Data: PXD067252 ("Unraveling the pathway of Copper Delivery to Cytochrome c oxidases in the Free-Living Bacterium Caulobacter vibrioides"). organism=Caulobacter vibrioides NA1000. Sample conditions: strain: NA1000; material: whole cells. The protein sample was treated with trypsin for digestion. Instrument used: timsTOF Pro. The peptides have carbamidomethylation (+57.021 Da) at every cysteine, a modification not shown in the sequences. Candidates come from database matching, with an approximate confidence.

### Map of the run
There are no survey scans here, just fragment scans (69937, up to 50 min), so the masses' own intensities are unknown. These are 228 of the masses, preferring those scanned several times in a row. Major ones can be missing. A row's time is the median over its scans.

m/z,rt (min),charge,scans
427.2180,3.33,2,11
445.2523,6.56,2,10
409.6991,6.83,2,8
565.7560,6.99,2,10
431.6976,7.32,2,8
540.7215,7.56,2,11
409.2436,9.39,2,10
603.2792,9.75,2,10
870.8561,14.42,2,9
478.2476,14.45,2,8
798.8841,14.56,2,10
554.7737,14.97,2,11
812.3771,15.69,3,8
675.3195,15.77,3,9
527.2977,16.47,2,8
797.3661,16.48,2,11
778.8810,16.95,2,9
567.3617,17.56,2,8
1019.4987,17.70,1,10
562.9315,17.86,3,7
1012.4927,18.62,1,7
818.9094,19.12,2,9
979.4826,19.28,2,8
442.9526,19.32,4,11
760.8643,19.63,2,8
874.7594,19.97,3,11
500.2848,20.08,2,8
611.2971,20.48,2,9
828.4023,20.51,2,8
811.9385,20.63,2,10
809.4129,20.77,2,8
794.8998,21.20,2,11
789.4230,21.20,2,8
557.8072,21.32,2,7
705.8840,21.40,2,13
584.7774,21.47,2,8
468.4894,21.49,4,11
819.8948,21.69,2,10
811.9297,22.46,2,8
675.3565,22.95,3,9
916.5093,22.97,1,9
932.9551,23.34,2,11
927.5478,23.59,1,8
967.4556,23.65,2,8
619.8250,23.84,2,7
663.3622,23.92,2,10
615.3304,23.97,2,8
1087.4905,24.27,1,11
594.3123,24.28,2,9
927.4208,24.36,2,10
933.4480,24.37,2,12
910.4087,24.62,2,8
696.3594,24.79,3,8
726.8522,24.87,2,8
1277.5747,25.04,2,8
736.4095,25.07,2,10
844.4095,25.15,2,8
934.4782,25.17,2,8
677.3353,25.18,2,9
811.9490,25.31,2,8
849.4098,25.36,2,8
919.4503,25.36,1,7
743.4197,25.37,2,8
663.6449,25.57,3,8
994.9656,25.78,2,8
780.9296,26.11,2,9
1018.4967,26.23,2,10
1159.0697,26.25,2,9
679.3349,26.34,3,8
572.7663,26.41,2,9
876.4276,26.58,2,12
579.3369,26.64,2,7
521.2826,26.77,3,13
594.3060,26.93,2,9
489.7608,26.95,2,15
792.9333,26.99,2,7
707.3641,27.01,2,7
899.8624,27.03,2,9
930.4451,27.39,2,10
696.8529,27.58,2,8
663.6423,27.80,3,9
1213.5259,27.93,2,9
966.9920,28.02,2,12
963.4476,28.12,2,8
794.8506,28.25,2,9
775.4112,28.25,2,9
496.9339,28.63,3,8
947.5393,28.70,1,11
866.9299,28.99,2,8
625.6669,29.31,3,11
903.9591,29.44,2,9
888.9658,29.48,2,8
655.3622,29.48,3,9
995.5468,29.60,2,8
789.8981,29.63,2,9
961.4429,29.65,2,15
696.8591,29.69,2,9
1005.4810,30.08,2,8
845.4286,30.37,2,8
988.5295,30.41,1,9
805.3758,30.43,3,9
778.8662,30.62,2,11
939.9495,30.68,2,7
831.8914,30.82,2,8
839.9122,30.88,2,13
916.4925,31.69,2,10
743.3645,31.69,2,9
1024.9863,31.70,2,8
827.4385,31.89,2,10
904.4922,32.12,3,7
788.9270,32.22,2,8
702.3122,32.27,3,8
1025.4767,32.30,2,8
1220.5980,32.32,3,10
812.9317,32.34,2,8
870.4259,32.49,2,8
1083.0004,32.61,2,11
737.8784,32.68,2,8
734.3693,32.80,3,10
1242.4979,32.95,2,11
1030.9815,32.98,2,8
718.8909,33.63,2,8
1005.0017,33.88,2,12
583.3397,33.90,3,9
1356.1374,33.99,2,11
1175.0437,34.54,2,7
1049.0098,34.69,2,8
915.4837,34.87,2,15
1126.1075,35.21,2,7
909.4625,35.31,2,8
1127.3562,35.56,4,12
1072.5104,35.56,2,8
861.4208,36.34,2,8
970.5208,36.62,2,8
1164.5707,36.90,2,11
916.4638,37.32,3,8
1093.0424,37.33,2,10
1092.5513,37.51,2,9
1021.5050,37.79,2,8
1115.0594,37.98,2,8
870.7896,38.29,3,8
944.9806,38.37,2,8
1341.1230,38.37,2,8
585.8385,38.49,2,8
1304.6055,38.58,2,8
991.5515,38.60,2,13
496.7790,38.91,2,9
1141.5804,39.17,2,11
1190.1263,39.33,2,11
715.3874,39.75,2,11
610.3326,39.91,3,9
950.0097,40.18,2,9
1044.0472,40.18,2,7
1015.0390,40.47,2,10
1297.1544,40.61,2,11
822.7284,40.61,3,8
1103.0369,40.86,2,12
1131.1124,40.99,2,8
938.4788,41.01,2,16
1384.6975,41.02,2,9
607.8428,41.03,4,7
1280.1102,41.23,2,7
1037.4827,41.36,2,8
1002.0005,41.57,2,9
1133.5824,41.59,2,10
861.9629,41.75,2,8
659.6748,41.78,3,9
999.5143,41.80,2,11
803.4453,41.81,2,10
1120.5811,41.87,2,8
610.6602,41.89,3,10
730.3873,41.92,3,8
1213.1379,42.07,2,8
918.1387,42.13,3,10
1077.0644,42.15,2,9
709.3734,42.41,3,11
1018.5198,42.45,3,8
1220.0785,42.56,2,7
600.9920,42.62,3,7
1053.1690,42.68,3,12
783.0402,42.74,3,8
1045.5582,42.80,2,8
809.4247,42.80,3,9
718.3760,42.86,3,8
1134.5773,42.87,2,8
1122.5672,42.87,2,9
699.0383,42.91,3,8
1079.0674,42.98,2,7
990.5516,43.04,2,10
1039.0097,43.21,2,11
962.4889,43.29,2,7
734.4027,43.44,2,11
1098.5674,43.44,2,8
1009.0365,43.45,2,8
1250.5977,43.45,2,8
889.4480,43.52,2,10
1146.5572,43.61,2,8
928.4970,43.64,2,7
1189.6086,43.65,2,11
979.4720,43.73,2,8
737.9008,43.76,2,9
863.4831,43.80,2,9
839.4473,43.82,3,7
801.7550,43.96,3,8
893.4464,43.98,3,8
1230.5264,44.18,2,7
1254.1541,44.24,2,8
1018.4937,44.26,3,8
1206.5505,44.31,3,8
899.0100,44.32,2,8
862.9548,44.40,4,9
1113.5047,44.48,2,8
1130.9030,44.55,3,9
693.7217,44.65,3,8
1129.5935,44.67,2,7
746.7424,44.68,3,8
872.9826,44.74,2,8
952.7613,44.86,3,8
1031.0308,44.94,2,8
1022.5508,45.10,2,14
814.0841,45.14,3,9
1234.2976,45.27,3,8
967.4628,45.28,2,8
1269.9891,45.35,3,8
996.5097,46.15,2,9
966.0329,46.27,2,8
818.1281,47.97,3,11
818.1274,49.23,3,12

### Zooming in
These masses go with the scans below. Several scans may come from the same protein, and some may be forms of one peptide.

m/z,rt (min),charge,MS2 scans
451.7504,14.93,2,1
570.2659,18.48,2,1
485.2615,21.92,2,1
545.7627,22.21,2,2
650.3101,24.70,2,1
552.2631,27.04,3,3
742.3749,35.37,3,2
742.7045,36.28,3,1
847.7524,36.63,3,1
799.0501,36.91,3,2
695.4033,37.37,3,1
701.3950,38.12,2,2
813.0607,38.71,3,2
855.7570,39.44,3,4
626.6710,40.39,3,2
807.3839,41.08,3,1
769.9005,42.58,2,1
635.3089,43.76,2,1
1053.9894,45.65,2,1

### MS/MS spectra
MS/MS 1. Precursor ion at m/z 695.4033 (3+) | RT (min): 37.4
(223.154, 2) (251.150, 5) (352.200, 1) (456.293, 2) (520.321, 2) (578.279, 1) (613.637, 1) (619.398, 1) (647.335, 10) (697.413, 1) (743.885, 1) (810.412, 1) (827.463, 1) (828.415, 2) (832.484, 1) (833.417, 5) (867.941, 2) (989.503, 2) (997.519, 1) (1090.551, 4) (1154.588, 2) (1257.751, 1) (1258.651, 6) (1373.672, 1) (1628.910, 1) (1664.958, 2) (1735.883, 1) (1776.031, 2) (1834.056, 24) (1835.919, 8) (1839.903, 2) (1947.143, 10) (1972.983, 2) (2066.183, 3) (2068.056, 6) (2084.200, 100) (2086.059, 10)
Fragment ions: 456.293 = y4, 827.463 = y7 +ELE, 832.484 = y15^2+, 1834.056 = y17 +GL, 1947.143 = y18 +L, 251.150 = b2 +HL, 520.321 = b5 +GLV, 619.398 = b6 +V, 1257.751 = b12, 1628.910 = b15 +ELE, 223.154 = a2, 2084.200 = precursor
Rank 1: HLGLVVRPAQSVELEPLAR (prob. 90%)
Probably mixed in: IHTFTIDPATGVWPTHHR/3 at m/z 696.02, with 352.200 = b3, 647.335 = y5, 833.417 = y6, 989.503 = y8, 1090.551 = y9, 1154.588 = b11, 1258.651 = y11, 1373.672 = y12, 1835.919 = y16, 1972.983 = y17

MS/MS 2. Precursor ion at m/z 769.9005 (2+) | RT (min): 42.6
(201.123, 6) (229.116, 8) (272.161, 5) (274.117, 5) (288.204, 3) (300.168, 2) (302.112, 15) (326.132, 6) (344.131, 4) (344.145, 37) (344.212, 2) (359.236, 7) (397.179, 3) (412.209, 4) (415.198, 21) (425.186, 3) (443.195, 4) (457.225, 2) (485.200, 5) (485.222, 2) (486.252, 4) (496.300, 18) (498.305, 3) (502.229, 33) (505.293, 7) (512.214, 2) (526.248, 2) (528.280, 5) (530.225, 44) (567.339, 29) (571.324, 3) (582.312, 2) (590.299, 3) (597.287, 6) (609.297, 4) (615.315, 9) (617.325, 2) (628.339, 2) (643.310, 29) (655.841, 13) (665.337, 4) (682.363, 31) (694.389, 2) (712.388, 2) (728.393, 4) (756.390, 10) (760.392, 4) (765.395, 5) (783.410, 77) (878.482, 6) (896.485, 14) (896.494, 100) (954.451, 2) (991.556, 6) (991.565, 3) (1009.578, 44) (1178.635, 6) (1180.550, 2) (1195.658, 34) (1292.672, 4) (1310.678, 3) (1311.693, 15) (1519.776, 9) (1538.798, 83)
Fragment ions: 288.204 = y2 +LR, 359.236 = y3 +A, 496.300 = y4 +H, 567.339 = y5 +A, 682.363 = y6 +D, 783.410 = y7 +T, 896.494 = y8 +L, 1009.578 = y9 +L, 505.293 = y9^2+, 1195.658 = y10 +W, 1310.678 = y11 +D, 655.841 = y11^2+, 712.388 = y12^2+ +I, 229.116 = b2 +DI, 344.145 = b3 +D, 530.225 = b4 +W, 643.310 = b5 +L, 756.390 = b6 +L, 1180.550 = b10, 665.337 = y6-NH3, 765.395 = y7-H2O, 878.482 = y8-H2O, 991.565 = y9-H2O, 1178.635 = y10-NH3, 1292.672 = y11-H2O, 326.132 = b3-H2O, 512.214 = b4-H2O, 954.451 = b8-H2O, 201.123 = a2, 502.229 = a4, 615.315 = a5, 728.393 = a6, 1538.798 = precursor, 274.117 = internal-DW-CO, 300.168 = internal-WL, 302.112 = internal-DW, 415.198 = internal-IDW, 528.280 = internal-IDWL
Rank 1: DIDWLLTDAHALR (prob. 99%)

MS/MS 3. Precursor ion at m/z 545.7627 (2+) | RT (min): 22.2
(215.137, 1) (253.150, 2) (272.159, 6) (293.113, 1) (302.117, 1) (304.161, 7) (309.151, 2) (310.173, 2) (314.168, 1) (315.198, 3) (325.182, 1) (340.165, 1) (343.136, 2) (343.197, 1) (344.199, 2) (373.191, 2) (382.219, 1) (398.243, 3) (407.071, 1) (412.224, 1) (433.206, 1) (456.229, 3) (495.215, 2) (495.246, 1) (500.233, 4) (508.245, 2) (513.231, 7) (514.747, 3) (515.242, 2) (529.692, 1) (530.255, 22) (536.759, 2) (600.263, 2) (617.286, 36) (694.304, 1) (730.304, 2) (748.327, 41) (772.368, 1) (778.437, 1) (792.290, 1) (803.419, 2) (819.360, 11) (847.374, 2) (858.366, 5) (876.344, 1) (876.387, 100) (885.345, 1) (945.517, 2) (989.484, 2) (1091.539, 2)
Fragment ions: 304.161 = y2 +ER, 433.206 = y3 +E, 530.255 = y4 +P, 617.286 = y5 +S, 309.151 = y5^2+, 748.327 = y6 +M, 819.360 = y7 +A, 876.387 = y8 +G, 989.484 = y9 +L, 495.246 = y9^2+, 215.137 = b2 +TL, 272.159 = b3 +G, 343.197 = b4 +A, 513.231 = y4-NH3, 600.263 = y5-NH3, 858.366 = y8-H2O, 325.182 = b4-H2O, 456.229 = b5-H2O, 536.759 = precursor-H2O^2+, 373.191 = internal-LGAM
Rank 1: TLGAMSPEER (prob. 99%)

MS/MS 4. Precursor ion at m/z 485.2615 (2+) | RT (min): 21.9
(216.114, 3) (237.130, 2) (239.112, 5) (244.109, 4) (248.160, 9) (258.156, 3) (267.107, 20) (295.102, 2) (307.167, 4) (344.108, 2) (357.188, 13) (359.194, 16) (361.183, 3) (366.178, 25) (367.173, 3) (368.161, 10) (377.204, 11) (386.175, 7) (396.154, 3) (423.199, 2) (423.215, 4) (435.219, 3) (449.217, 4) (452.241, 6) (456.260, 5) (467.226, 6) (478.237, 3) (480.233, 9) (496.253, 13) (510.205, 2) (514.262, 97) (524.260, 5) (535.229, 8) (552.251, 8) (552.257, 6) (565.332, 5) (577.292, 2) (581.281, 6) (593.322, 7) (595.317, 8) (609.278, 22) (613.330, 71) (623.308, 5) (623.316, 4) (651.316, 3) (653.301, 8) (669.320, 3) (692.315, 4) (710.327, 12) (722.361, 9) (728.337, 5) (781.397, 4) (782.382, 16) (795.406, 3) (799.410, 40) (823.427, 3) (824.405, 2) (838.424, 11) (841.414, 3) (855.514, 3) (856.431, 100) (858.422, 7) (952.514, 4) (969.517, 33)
Fragment ions: 248.160 = y2 +TK, 377.204 = y3 +E, 514.262 = y4 +H, 613.330 = y5 +V, 307.167 = y5^2+, 799.410 = y6 +W, 856.431 = y7 +G, 357.188 = b3 +LGW, 456.260 = b4 +V, 593.322 = b5 +H, 722.361 = b6 +E, 359.194 = y3-H2O, 496.253 = y4-H2O, 595.317 = y5-H2O, 781.397 = y6-H2O, 782.382 = y6-NH3, 838.424 = y7-H2O, 969.517 = precursor, 216.114 = internal-GW-CO, 239.112 = internal-HE-CO, 244.109 = internal-GW, 267.107 = internal-HE, 366.178 = internal-VHE, 423.215 = internal-WVH, 467.226 = internal-VHET, 480.233 = internal-GWVH, 552.257 = internal-WVHE
Rank 1: LGWVHETK (prob. 99%)

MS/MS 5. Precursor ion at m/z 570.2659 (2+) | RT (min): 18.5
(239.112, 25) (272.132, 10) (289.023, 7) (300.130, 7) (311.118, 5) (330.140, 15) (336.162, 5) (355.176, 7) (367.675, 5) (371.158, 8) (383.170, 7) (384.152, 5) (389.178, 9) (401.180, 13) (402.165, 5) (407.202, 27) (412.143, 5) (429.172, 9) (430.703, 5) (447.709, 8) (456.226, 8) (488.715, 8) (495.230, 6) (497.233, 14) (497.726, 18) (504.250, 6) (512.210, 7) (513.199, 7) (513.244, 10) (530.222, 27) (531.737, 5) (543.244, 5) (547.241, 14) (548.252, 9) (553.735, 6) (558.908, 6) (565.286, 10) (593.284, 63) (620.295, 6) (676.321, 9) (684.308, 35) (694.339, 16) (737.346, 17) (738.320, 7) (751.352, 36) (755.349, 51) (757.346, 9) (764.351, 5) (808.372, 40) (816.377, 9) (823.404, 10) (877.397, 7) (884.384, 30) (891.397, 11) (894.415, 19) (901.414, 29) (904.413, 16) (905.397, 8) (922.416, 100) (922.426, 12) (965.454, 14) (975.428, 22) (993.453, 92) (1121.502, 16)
Fragment ions: 389.178 = y4, 547.241 = y6 +TG, 901.414 = y9 +PAW, 239.112 = b2 +TH, 336.162 = b3 +P, 407.202 = b4 +A, 593.284 = b5 +W, 694.339 = b6 +T, 751.352 = b7 +G, 808.372 = b8 +G, 922.416 = b9 +N, 993.453 = b10 +A, 497.233 = b10^2+, 429.172 = y5-NH3, 530.222 = y6-NH3, 884.384 = y9-NH3, 676.321 = b6-H2O, 904.413 = b9-H2O, 905.397 = b9-NH3, 488.715 = b10-NH3^2+, 565.286 = a5, 894.415 = a9, 965.454 = a10, 300.130 = internal-GGNA, 330.140 = internal-TGGN, 355.176 = internal-PAW, 456.226 = internal-PAWT, 513.244 = internal-PAWTG
Rank 1: THPAWTGGNAQ (prob. 99%)

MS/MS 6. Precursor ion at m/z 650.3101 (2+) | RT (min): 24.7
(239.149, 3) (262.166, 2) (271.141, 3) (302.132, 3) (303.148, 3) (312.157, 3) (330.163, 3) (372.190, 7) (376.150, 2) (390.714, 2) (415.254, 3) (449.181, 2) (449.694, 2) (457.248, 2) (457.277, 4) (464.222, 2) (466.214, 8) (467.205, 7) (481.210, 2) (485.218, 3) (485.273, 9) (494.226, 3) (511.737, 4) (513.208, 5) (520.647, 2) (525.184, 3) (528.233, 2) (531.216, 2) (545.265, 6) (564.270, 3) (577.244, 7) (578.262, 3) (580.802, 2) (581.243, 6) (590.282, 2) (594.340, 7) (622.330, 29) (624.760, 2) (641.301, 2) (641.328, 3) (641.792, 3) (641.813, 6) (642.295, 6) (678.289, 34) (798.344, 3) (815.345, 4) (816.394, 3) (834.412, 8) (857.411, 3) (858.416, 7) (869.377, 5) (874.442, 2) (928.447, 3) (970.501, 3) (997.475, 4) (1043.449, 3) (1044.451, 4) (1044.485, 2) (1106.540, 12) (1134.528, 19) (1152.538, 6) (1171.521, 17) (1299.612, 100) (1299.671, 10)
Fragment ions: 303.148 = y2 +HF, 466.214 = y3 +Y, 581.243 = y4 +D, 678.289 = y5 +P, 815.345 = y6 +H, 928.447 = y7 +I, 1043.449 = y8 +D, 1171.521 = y9 +Q, 372.190 = b3 +KQD, 485.273 = b4 +I, 622.330 = b5 +H, 834.412 = b7 +PD, 997.475 = b8 +Y, 1134.528 = b9 +H, 239.149 = b2-H2O, 816.394 = b7-H2O, 457.277 = a4, 594.340 = a5, 1106.540 = a9, 641.301 = precursor-H2O^2+, 641.792 = precursor-NH3^2+, 1299.612 = precursor, 376.150 = internal-PDY, 513.208 = internal-HPDY, 1044.451 = y8 isotope
Rank 1: KQDIHPDYHF (prob. 99%)

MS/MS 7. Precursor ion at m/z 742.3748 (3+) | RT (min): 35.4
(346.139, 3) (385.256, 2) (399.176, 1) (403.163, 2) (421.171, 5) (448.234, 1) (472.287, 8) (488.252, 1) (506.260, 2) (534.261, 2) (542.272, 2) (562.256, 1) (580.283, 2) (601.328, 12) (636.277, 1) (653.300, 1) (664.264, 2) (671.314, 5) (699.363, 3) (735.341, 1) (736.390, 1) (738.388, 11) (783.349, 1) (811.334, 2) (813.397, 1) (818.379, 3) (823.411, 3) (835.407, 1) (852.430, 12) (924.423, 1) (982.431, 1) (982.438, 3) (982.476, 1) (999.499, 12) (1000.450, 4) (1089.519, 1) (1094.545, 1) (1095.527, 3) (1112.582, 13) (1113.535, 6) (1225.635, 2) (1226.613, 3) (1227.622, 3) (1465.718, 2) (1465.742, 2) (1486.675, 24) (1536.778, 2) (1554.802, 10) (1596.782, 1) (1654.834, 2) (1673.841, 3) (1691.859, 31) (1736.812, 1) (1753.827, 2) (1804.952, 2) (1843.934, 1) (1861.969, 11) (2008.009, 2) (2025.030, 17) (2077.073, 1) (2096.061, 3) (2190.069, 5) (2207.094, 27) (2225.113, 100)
Fragment ions: 385.256 = y3 +PLR, 472.287 = y4 +S, 601.328 = y5 +E, 738.388 = y6 +H, 852.430 = y7 +N, 999.499 = y8 +F, 1112.582 = y9 +L, 1554.802 = y14, 1691.859 = y15 +H, 1804.952 = y16 +I, 1861.969 = y17 +G, 2025.030 = y18 +Y, 2096.061 = y19 +A, 699.363 = y19^3+, 421.171 = b4, 671.314 = b6 +IH, 1000.450 = b10, 1113.535 = b11 +I, 1226.613 = b12 +L, 1753.827 = b16, 835.407 = y7-NH3, 982.476 = y8-NH3, 1465.742 = y13-H2O, 1536.778 = y14-H2O, 1673.841 = y15-H2O, 2008.009 = y18-NH3, 346.139 = b3-H2O, 403.163 = b4-H2O, 653.300 = b6-H2O, 982.438 = b10-H2O, 1095.527 = b11-H2O, 1736.812 = b16-NH3, 2225.113 = precursor, 399.176 = internal-FNH, 1227.622 = b12 isotope
Rank 1: EAYGIHASNGILFNHESPLR (prob. 99%)

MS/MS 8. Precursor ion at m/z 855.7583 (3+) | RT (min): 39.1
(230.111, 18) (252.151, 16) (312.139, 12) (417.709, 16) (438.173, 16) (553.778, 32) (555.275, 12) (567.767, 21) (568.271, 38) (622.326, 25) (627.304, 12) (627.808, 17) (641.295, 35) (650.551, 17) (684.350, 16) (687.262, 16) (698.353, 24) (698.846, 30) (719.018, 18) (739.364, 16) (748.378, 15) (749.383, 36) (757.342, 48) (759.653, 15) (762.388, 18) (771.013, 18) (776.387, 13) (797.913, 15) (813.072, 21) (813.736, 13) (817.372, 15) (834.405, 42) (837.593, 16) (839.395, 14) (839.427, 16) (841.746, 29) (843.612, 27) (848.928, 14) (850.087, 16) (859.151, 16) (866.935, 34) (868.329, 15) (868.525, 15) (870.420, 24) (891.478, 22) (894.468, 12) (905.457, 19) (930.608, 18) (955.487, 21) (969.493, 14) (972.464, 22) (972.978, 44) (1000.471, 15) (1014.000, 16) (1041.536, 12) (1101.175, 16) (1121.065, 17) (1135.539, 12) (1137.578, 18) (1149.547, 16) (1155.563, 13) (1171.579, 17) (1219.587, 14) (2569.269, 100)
Fragment ions: 757.342 = y7, 870.420 = y8 +L, 1171.579 = y11 +TVT, 972.464 = y17^2+, 622.326 = b5, 834.405 = b7 +PD, 417.709 = b7^2+, 567.767 = b9^2+ +YH, 641.295 = b10^2+ +F, 748.378 = b12^2+ +IT, 797.913 = b13^2+ +V, 955.487 = b16^2+ +TLT, 1041.536 = b18^2+ +DG, 776.387 = y14-NH3^2+, 817.372 = b7-NH3, 739.364 = b12-H2O^2+, 839.427 = b14-H2O^2+, 850.087 = precursor-NH3^3+
Rank 1: KQDIHPDYHFITVTLTDGSSYK (prob. 99%)

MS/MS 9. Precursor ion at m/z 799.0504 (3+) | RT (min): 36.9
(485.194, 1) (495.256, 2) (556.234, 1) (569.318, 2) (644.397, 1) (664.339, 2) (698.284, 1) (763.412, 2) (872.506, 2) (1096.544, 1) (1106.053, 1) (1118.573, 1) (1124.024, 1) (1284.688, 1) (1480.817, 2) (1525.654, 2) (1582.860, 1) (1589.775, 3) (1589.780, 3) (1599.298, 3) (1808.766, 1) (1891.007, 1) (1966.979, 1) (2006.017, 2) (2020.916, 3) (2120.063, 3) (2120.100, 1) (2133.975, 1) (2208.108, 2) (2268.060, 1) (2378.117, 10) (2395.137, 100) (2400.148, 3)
Fragment ions: 644.397 = y6, 872.506 = y8 +VE, 569.318 = y10^2+ +HQ, 1284.688 = y11 +F, 1480.817 = y13 +PV, 1891.007 = y17, 2006.017 = y18 +D, 2120.063 = y19 +N, 556.234 = b10^2+, 698.284 = b12^2+ +FH, 1808.766 = b16, 2020.916 = b18 +LV, 2133.975 = b19 +I, 2395.137 = precursor
Rank 1: CDNDATHTPVFHQVEGLVIDK (prob. 90%)

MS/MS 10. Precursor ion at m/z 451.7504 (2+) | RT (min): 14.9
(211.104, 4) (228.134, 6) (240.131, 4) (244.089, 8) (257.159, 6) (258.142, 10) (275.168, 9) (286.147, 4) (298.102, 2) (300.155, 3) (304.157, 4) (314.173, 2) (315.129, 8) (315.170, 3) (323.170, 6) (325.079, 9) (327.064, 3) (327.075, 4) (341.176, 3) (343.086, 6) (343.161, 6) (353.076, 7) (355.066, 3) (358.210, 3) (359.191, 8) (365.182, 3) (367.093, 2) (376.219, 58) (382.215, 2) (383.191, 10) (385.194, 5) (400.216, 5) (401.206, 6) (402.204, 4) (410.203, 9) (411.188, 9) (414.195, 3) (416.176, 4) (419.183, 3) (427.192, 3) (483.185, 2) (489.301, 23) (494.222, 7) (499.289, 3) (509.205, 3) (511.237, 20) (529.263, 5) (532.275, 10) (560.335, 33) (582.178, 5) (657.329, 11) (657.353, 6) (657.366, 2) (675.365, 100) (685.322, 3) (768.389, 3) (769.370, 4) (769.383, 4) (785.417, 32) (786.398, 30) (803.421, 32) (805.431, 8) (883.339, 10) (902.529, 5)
Fragment ions: 275.168 = y2 +QK, 376.219 = y3 +T, 489.301 = y4 +I, 560.335 = y5 +A, 675.365 = y6 +D, 803.421 = y7 +Q, 228.134 = b2 +VQ, 343.161 = b3 +D, 414.195 = b4 +A, 257.159 = y2-H2O, 258.142 = y2-NH3, 358.210 = y3-H2O, 359.191 = y3-NH3, 657.353 = y6-H2O, 785.417 = y7-H2O, 786.398 = y7-NH3, 211.104 = b2-NH3, 315.170 = a3, 300.155 = internal-DAI, 315.129 = internal-QDA
Rank 1: VQDAITQK (prob. 99%)

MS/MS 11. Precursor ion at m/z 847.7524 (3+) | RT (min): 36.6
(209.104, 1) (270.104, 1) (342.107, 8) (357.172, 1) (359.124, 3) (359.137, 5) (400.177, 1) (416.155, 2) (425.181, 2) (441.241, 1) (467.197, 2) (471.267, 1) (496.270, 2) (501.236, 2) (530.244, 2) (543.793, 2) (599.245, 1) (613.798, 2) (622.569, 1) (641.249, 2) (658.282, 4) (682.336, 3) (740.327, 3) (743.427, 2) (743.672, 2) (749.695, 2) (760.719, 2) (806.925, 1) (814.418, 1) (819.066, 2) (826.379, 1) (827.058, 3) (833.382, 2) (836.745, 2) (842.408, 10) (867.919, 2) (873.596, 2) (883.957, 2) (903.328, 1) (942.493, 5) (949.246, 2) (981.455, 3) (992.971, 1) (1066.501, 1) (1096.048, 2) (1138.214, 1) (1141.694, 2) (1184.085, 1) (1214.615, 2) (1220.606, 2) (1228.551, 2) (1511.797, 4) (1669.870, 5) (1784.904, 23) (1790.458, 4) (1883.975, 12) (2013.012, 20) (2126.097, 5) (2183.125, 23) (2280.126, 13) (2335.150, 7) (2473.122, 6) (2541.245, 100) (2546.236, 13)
Fragment ions: none made
Rank 1: unidentified

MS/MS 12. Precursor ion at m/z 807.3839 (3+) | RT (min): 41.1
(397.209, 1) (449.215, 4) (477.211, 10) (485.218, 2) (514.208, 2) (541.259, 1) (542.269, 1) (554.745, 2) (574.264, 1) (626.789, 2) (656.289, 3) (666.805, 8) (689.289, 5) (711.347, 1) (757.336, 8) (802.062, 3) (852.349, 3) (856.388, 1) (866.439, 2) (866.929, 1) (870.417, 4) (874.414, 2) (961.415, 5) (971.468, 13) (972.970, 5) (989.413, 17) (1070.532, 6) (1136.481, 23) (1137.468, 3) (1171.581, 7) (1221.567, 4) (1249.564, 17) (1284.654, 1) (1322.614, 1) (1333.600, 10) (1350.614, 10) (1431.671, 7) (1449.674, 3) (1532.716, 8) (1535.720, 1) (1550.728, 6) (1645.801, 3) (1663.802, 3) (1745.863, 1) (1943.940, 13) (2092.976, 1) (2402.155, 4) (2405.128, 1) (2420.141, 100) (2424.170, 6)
Compared with scan 8, this peptide measures about 145.12 Da lighter. Recurring here: that scan's y7, y8 and y11. Shifted by that mass: that scan's b5 to 477.211 (b4 here), b7 to 689.289 (b6 here).
Fragment ions: 397.209 = y3 +SYK, 541.259 = y5 +GS, 656.289 = y6 +D, 757.336 = y7 +T, 870.417 = y8 +L, 971.468 = y9 +T, 1070.532 = y10 +V, 1171.581 = y11 +T, 1284.654 = y12 +I, 866.439 = y15^2+ +YHF, 1943.940 = y17 +PD, 477.211 = b4, 574.264 = b5 +P, 689.289 = b6 +D, 852.349 = b7 +Y, 989.413 = b8 +H, 1136.481 = b9 +F, 1249.564 = b10 +I, 1350.614 = b11 +T, 1449.674 = b12 +V, 1550.728 = b13 +T, 1663.802 = b14 +L, 1333.600 = b11-NH3, 666.805 = b11-H2O^2+, 1431.671 = b12-H2O, 1532.716 = b13-H2O, 1645.801 = b14-H2O, 874.414 = b15-NH3^2+, 2092.976 = b19-H2O, 449.215 = a4, 961.415 = a8, 1221.567 = a10, 1322.614 = a11, 2420.141 = precursor
Rank 1: (pyro)-QDIHPDYHFITVTLTDGSSYK (prob. 99%)

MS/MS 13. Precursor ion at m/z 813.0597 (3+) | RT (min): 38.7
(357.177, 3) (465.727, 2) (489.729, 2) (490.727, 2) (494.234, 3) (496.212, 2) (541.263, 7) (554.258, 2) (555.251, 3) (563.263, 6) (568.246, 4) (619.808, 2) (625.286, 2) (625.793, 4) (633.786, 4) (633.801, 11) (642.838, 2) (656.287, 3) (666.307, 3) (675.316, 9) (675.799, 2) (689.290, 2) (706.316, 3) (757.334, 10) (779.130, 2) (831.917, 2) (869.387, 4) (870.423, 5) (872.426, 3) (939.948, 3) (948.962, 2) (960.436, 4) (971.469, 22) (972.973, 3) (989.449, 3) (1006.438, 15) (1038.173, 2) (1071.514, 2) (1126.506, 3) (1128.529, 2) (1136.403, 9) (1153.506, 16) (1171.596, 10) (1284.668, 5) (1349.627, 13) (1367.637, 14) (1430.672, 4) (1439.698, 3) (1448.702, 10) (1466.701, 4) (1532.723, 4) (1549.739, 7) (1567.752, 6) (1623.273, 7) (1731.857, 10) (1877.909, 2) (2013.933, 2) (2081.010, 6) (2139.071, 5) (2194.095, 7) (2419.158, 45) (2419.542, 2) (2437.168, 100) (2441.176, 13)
Relative to scan 12, this peptide measures about 17.03 Da heavier. Recurring here: that scan's y5, y6, y7, y8, y9, y11 and y12. Shifted by that mass: that scan's b4 to 494.234, b6 to 706.316, b7 to 869.387, b8 to 1006.438, b9 to 1153.506.
Fragment ions: 541.263 = y5, 656.287 = y6 +D, 757.334 = y7 +T, 870.423 = y8 +L, 971.469 = y9 +T, 1171.596 = y11 +TV, 1284.668 = y12 +I, 642.838 = y12^2+, 1731.857 = y15 +YHF, 2081.010 = y18 +HPD, 2194.095 = y19 +I, 357.177 = b3 +QDI, 494.234 = b4 +H, 706.316 = b6 +PD, 869.387 = b7 +Y, 1006.438 = b8 +H, 1153.506 = b9 +F, 633.801 = b10^2+ +I, 1367.637 = b11 +T, 1466.701 = b12 +V, 1567.752 = b13 +T, 948.962 = b16^2+ +LTD, 689.290 = b6-NH3, 568.246 = b9-H2O^2+, 625.286 = b10-NH3^2+, 1349.627 = b11-H2O, 675.316 = b11-H2O^2+, 1448.702 = b12-H2O, 1549.739 = b13-H2O, 831.917 = b14-H2O^2+, 939.948 = b16-H2O^2+, 2437.168 = precursor
Rank 1: QDIHPDYHFITVTLTDGSSYK (prob. 98%)

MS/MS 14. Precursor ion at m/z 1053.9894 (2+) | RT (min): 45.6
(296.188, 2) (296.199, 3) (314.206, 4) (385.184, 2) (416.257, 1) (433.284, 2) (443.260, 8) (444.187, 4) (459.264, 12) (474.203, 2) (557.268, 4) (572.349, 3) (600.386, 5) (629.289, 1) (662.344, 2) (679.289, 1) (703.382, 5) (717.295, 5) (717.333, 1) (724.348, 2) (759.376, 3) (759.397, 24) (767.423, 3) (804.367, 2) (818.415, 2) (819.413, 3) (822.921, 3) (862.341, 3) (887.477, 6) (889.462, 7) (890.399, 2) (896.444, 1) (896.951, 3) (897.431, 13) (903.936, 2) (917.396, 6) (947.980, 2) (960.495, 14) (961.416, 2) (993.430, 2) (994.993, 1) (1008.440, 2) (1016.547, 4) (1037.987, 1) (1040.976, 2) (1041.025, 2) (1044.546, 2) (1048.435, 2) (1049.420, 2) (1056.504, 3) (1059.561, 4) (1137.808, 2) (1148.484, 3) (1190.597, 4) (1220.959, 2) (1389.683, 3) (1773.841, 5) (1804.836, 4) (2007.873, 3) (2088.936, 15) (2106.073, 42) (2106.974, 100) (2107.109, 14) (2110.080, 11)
Fragment ions: 459.264 = y4, 572.349 = y5 +I, 703.382 = y6 +M, 818.415 = y7 +D, 889.462 = y8 +A, 960.495 = y9 +A, 1059.561 = y10 +V, 1190.597 = y11 +M, 896.444 = y16^2+, 444.187 = b3 +WEQ, 557.268 = b4 +L, 717.295 = b5 +C, 917.396 = b7 +AE, 1048.435 = b8 +M, 1773.841 = y16-H2O, 2106.974 = precursor, 896.951 = y16^2+ isotope
Rank 1: WEQLCAEMVAADMINVAR (prob. 99%)

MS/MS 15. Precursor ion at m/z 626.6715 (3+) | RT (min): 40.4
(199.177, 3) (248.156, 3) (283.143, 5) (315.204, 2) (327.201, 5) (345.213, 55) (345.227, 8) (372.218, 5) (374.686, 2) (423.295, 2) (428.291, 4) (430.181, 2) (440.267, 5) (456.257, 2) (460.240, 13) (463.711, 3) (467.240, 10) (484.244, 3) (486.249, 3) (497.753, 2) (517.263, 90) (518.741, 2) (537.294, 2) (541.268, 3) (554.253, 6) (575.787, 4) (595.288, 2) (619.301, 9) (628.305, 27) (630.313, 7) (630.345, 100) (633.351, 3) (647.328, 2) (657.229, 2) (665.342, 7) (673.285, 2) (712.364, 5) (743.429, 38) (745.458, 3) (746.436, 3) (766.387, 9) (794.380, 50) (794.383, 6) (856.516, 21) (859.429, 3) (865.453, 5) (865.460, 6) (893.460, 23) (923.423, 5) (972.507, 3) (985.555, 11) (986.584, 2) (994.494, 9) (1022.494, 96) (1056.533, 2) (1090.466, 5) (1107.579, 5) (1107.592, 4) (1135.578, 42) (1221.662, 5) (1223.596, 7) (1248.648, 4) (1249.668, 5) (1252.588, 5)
Fragment ions: 345.213 = y3 +PTK, 460.240 = y4 +D, 517.263 = y5 +G, 630.345 = y6 +I, 743.429 = y7 +L, 372.218 = y7^2+, 856.516 = y8 +L, 985.555 = y9 +E, 467.240 = b3 +YFR, 665.342 = b5 +PT, 794.383 = b6 +E, 1022.494 = b8 +VE, 1135.578 = b9 +L, 327.201 = y3-H2O, 647.328 = b5-H2O, 283.143 = a2, 766.387 = a6, 994.494 = a8, 1107.579 = a9
Rank 1: YFRPTEVELLIGDPTK (prob. 99%)

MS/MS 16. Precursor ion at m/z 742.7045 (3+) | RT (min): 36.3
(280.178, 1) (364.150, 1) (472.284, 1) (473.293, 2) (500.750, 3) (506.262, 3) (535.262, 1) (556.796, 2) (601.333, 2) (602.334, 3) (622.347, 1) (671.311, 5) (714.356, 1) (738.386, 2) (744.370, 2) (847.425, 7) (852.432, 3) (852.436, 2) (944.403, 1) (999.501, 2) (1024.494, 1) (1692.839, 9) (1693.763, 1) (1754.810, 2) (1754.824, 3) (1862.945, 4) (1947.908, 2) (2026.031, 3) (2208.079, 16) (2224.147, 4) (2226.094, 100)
Against scan 7, the neutral mass is about 0.99 Da heavier. Recurring here: scan 7's b6, y4, y5, y6, y7 and y8. Shifted by that mass: that scan's b16 to 1754.810, y15 to 1692.839, y17 to 1862.945, y18 to 2026.031.
Fragment ions: 472.284 = y4, 601.333 = y5 +E, 738.386 = y6 +H, 852.432 = y7 +N, 999.501 = y8 +F, 556.796 = y9^2+ +L, 1692.839 = y15, 1862.945 = y17 +GI, 2026.031 = y18 +Y, 364.150 = b3 +EAY, 671.311 = b6 +GIH, 944.403 = b9 +ASN(deam), 1754.810 = b16, 2226.094 = precursor
Rank 1: EAYGIHASN(deam)GILFNHESPLR (prob. 95%)

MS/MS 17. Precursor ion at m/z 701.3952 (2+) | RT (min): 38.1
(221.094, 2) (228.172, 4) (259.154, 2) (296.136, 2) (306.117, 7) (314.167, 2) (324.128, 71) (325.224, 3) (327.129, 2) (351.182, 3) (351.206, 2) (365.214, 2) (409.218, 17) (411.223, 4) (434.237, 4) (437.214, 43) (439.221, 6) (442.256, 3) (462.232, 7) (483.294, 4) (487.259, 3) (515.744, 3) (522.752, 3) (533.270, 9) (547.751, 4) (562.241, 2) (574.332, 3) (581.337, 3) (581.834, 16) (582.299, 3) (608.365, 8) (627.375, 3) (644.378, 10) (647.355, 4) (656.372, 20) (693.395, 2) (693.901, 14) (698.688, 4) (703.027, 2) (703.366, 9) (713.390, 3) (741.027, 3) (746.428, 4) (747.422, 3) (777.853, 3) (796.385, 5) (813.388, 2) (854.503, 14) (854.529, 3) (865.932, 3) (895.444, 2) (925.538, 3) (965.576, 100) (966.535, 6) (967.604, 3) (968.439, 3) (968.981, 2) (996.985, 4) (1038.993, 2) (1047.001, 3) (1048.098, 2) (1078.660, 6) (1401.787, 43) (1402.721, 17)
Fragment ions: 656.372 = y6, 965.576 = y9 +PIV, 483.294 = y9^2+, 1078.660 = y10 +L, 608.365 = y11^2+ +H, 324.128 = b3 +DAH, 437.214 = b4 +L, 647.355 = b6 +PI, 746.428 = b7 +V, 306.117 = b3-H2O, 296.136 = a3, 409.218 = a4, 1401.787 = precursor, 411.223 = internal-PEAL
Rank 1: DAHLPIVPEALAR (prob. 90%)

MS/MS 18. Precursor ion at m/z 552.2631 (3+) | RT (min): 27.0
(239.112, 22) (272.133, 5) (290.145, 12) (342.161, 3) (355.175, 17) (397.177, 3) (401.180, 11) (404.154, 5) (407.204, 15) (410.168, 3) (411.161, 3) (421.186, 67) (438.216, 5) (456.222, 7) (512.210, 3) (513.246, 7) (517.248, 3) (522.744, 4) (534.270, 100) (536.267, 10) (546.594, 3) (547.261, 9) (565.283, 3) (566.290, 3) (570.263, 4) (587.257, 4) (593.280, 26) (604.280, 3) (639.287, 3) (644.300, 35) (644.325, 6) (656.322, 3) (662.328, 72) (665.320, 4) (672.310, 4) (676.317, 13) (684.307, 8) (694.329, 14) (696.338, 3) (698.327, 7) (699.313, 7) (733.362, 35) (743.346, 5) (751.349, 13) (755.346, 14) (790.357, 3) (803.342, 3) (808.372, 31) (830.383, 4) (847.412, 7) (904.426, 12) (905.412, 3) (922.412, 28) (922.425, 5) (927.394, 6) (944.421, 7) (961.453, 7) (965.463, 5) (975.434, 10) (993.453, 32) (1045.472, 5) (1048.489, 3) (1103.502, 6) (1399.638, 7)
Against scan 5, the neutral mass is about 515.25 Da heavier. Recurring here: that scan's b2, b4, b5, b6, b7, b8, b9 and b10. Shifted by that mass: that scan's y4 to 904.426 (y8 here).
Fragment ions: 290.145 = y2 +DR, 421.186 = y3 +M, 534.270 = y4 +L, 662.328 = y5 +Q, 733.362 = y6 +A, 847.412 = y7 +N, 904.426 = y8 +G, 961.453 = y9 +G, 239.112 = b2 +TH, 407.204 = b4 +PA, 593.280 = b5 +W, 694.329 = b6 +T, 751.349 = b7 +G, 808.372 = b8 +G, 922.412 = b9 +N, 993.453 = b10 +A, 272.133 = y2-H2O, 404.154 = y3-NH3, 517.248 = y4-NH3, 644.325 = y5-H2O, 830.383 = y7-NH3, 944.421 = y9-NH3, 1045.472 = y10-NH3, 522.744 = y10-H2O^2+, 1399.638 = y13-NH3, 676.317 = b6-H2O, 790.357 = b8-H2O, 975.434 = b10-H2O, 1103.502 = b11-H2O, 565.283 = a5, 965.463 = a10, 546.594 = precursor-NH3^3+, 355.175 = internal-PAW, 456.222 = internal-PAWT, 513.246 = internal-PAWTG, 570.263 = internal-PAWTGG
Rank 1: THPAWTGGNAQLMDR (prob. 99%)

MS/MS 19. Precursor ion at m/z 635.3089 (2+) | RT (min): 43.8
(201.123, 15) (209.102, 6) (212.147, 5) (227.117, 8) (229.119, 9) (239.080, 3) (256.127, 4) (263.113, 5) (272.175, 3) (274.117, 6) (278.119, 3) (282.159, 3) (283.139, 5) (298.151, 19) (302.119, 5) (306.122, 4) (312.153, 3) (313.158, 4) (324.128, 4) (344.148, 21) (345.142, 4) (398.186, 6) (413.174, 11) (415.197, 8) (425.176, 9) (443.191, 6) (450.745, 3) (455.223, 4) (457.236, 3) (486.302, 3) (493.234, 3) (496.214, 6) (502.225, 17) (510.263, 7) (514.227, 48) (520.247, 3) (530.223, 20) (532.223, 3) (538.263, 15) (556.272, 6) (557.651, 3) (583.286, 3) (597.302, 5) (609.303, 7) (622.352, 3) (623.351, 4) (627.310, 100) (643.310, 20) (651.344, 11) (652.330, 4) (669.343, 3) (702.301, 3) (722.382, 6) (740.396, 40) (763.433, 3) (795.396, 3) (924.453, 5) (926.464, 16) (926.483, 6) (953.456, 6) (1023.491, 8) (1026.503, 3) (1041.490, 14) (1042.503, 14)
Relative to scan 2, the neutral mass is about 269.18 Da lighter. The peaks in common include that scan's b2, b3, b4 and b5. Moved by the same mass: that scan's y4 to 227.117 (y2 here), y5 to 298.151 (y3 here), y6 to 413.174 (y4 here), y7 to 514.227 (y5 here), y8 to 627.310 (y6 here).
Fragment ions: 227.117 = y2 +HA, 298.151 = y3 +A, 413.174 = y4 +D, 514.227 = y5 +T, 627.310 = y6 +L, 740.396 = y7 +L, 926.464 = y8 +W, 1041.490 = y9 +D, 229.119 = b2 +DI, 344.148 = b3 +D, 530.223 = b4 +W, 643.310 = b5 +L, 209.102 = y2-H2O, 496.214 = y5-H2O, 609.303 = y6-H2O, 722.382 = y7-H2O, 1023.491 = y9-H2O, 201.123 = a2, 324.128 = internal-DAH, 415.197 = internal-IDW, 425.176 = internal-TDAH
Rank 1: DIDWLLTDAHA (prob. 99%)

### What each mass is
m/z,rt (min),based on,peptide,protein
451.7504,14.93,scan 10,VQDAITQK,pheS
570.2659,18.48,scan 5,THPAWTGGNAQ,rpmE
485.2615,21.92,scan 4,LGWVHETK,gmd
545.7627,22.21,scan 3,TLGAMSPEER,pheS
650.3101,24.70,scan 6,KQDIHPDYHF,rpmE
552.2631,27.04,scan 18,THPAWTGGNAQLMDR,rpmE
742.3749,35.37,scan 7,EAYGIHASNGILFNHESPLR,gmd
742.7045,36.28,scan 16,EAYGIHASN(deam)GILFNHESPLR,gmd
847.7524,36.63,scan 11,unassigned,-
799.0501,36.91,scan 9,CDNDATHTPVFHQVEGLVIDK,pheS
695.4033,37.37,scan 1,HLGLVVRPAQSVELEPLAR,"Acetyltransferase, GNAT family (A0A0H3C7Z7)"
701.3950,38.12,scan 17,DAHLPIVPEALAR,"Acetyltransferase, GNAT family (A0A0H3C7Z7)"
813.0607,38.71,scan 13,QDIHPDYHFITVTLTDGSSYK,rpmE
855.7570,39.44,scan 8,KQDIHPDYHFITVTLTDGSSYK,rpmE
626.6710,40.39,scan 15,YFRPTEVELLIGDPTK,gmd
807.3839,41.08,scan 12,(pyro)-QDIHPDYHFITVTLTDGSSYK,rpmE
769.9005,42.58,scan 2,DIDWLLTDAHALR,"Acetyltransferase, GNAT family (A0A0H3C7Z7)"
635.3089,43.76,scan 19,DIDWLLTDAHA,"Acetyltransferase, GNAT family (A0A0H3C7Z7)"
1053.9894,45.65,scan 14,WEQLCAEMVAADMINVAR,gmd

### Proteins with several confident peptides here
- Scans 1, 2, 17 and 19: 4 peptides of Acetyltransferase, GNAT family (CCNA_00859, A0A0H3C7Z7). These scans cover residues 3-15, 129-147 and 155-167 of its 295 residues.
- Scans 3, 9 and 10: 3 peptides of Phenylalanine--tRNA ligase alpha subunit (pheS, B8H307). These scans cover residues 44-53, 67-74 and 201-221 of its 357 residues.
- Scans 4, 7, 14, 15 and 16: 4 peptides of GDP-mannose 4,6-dehydratase (gmd, A0A0H3C5Y5). These scans cover residues 178-197, 306-321 and 326-351 of its 358 residues.
- Scans 5, 6, 8, 12, 13 and 18: 5 peptides of Large ribosomal subunit protein bL31 (rpmE, B8H4M5). These scans cover residues 2-23 and 43-57 of its 76 residues.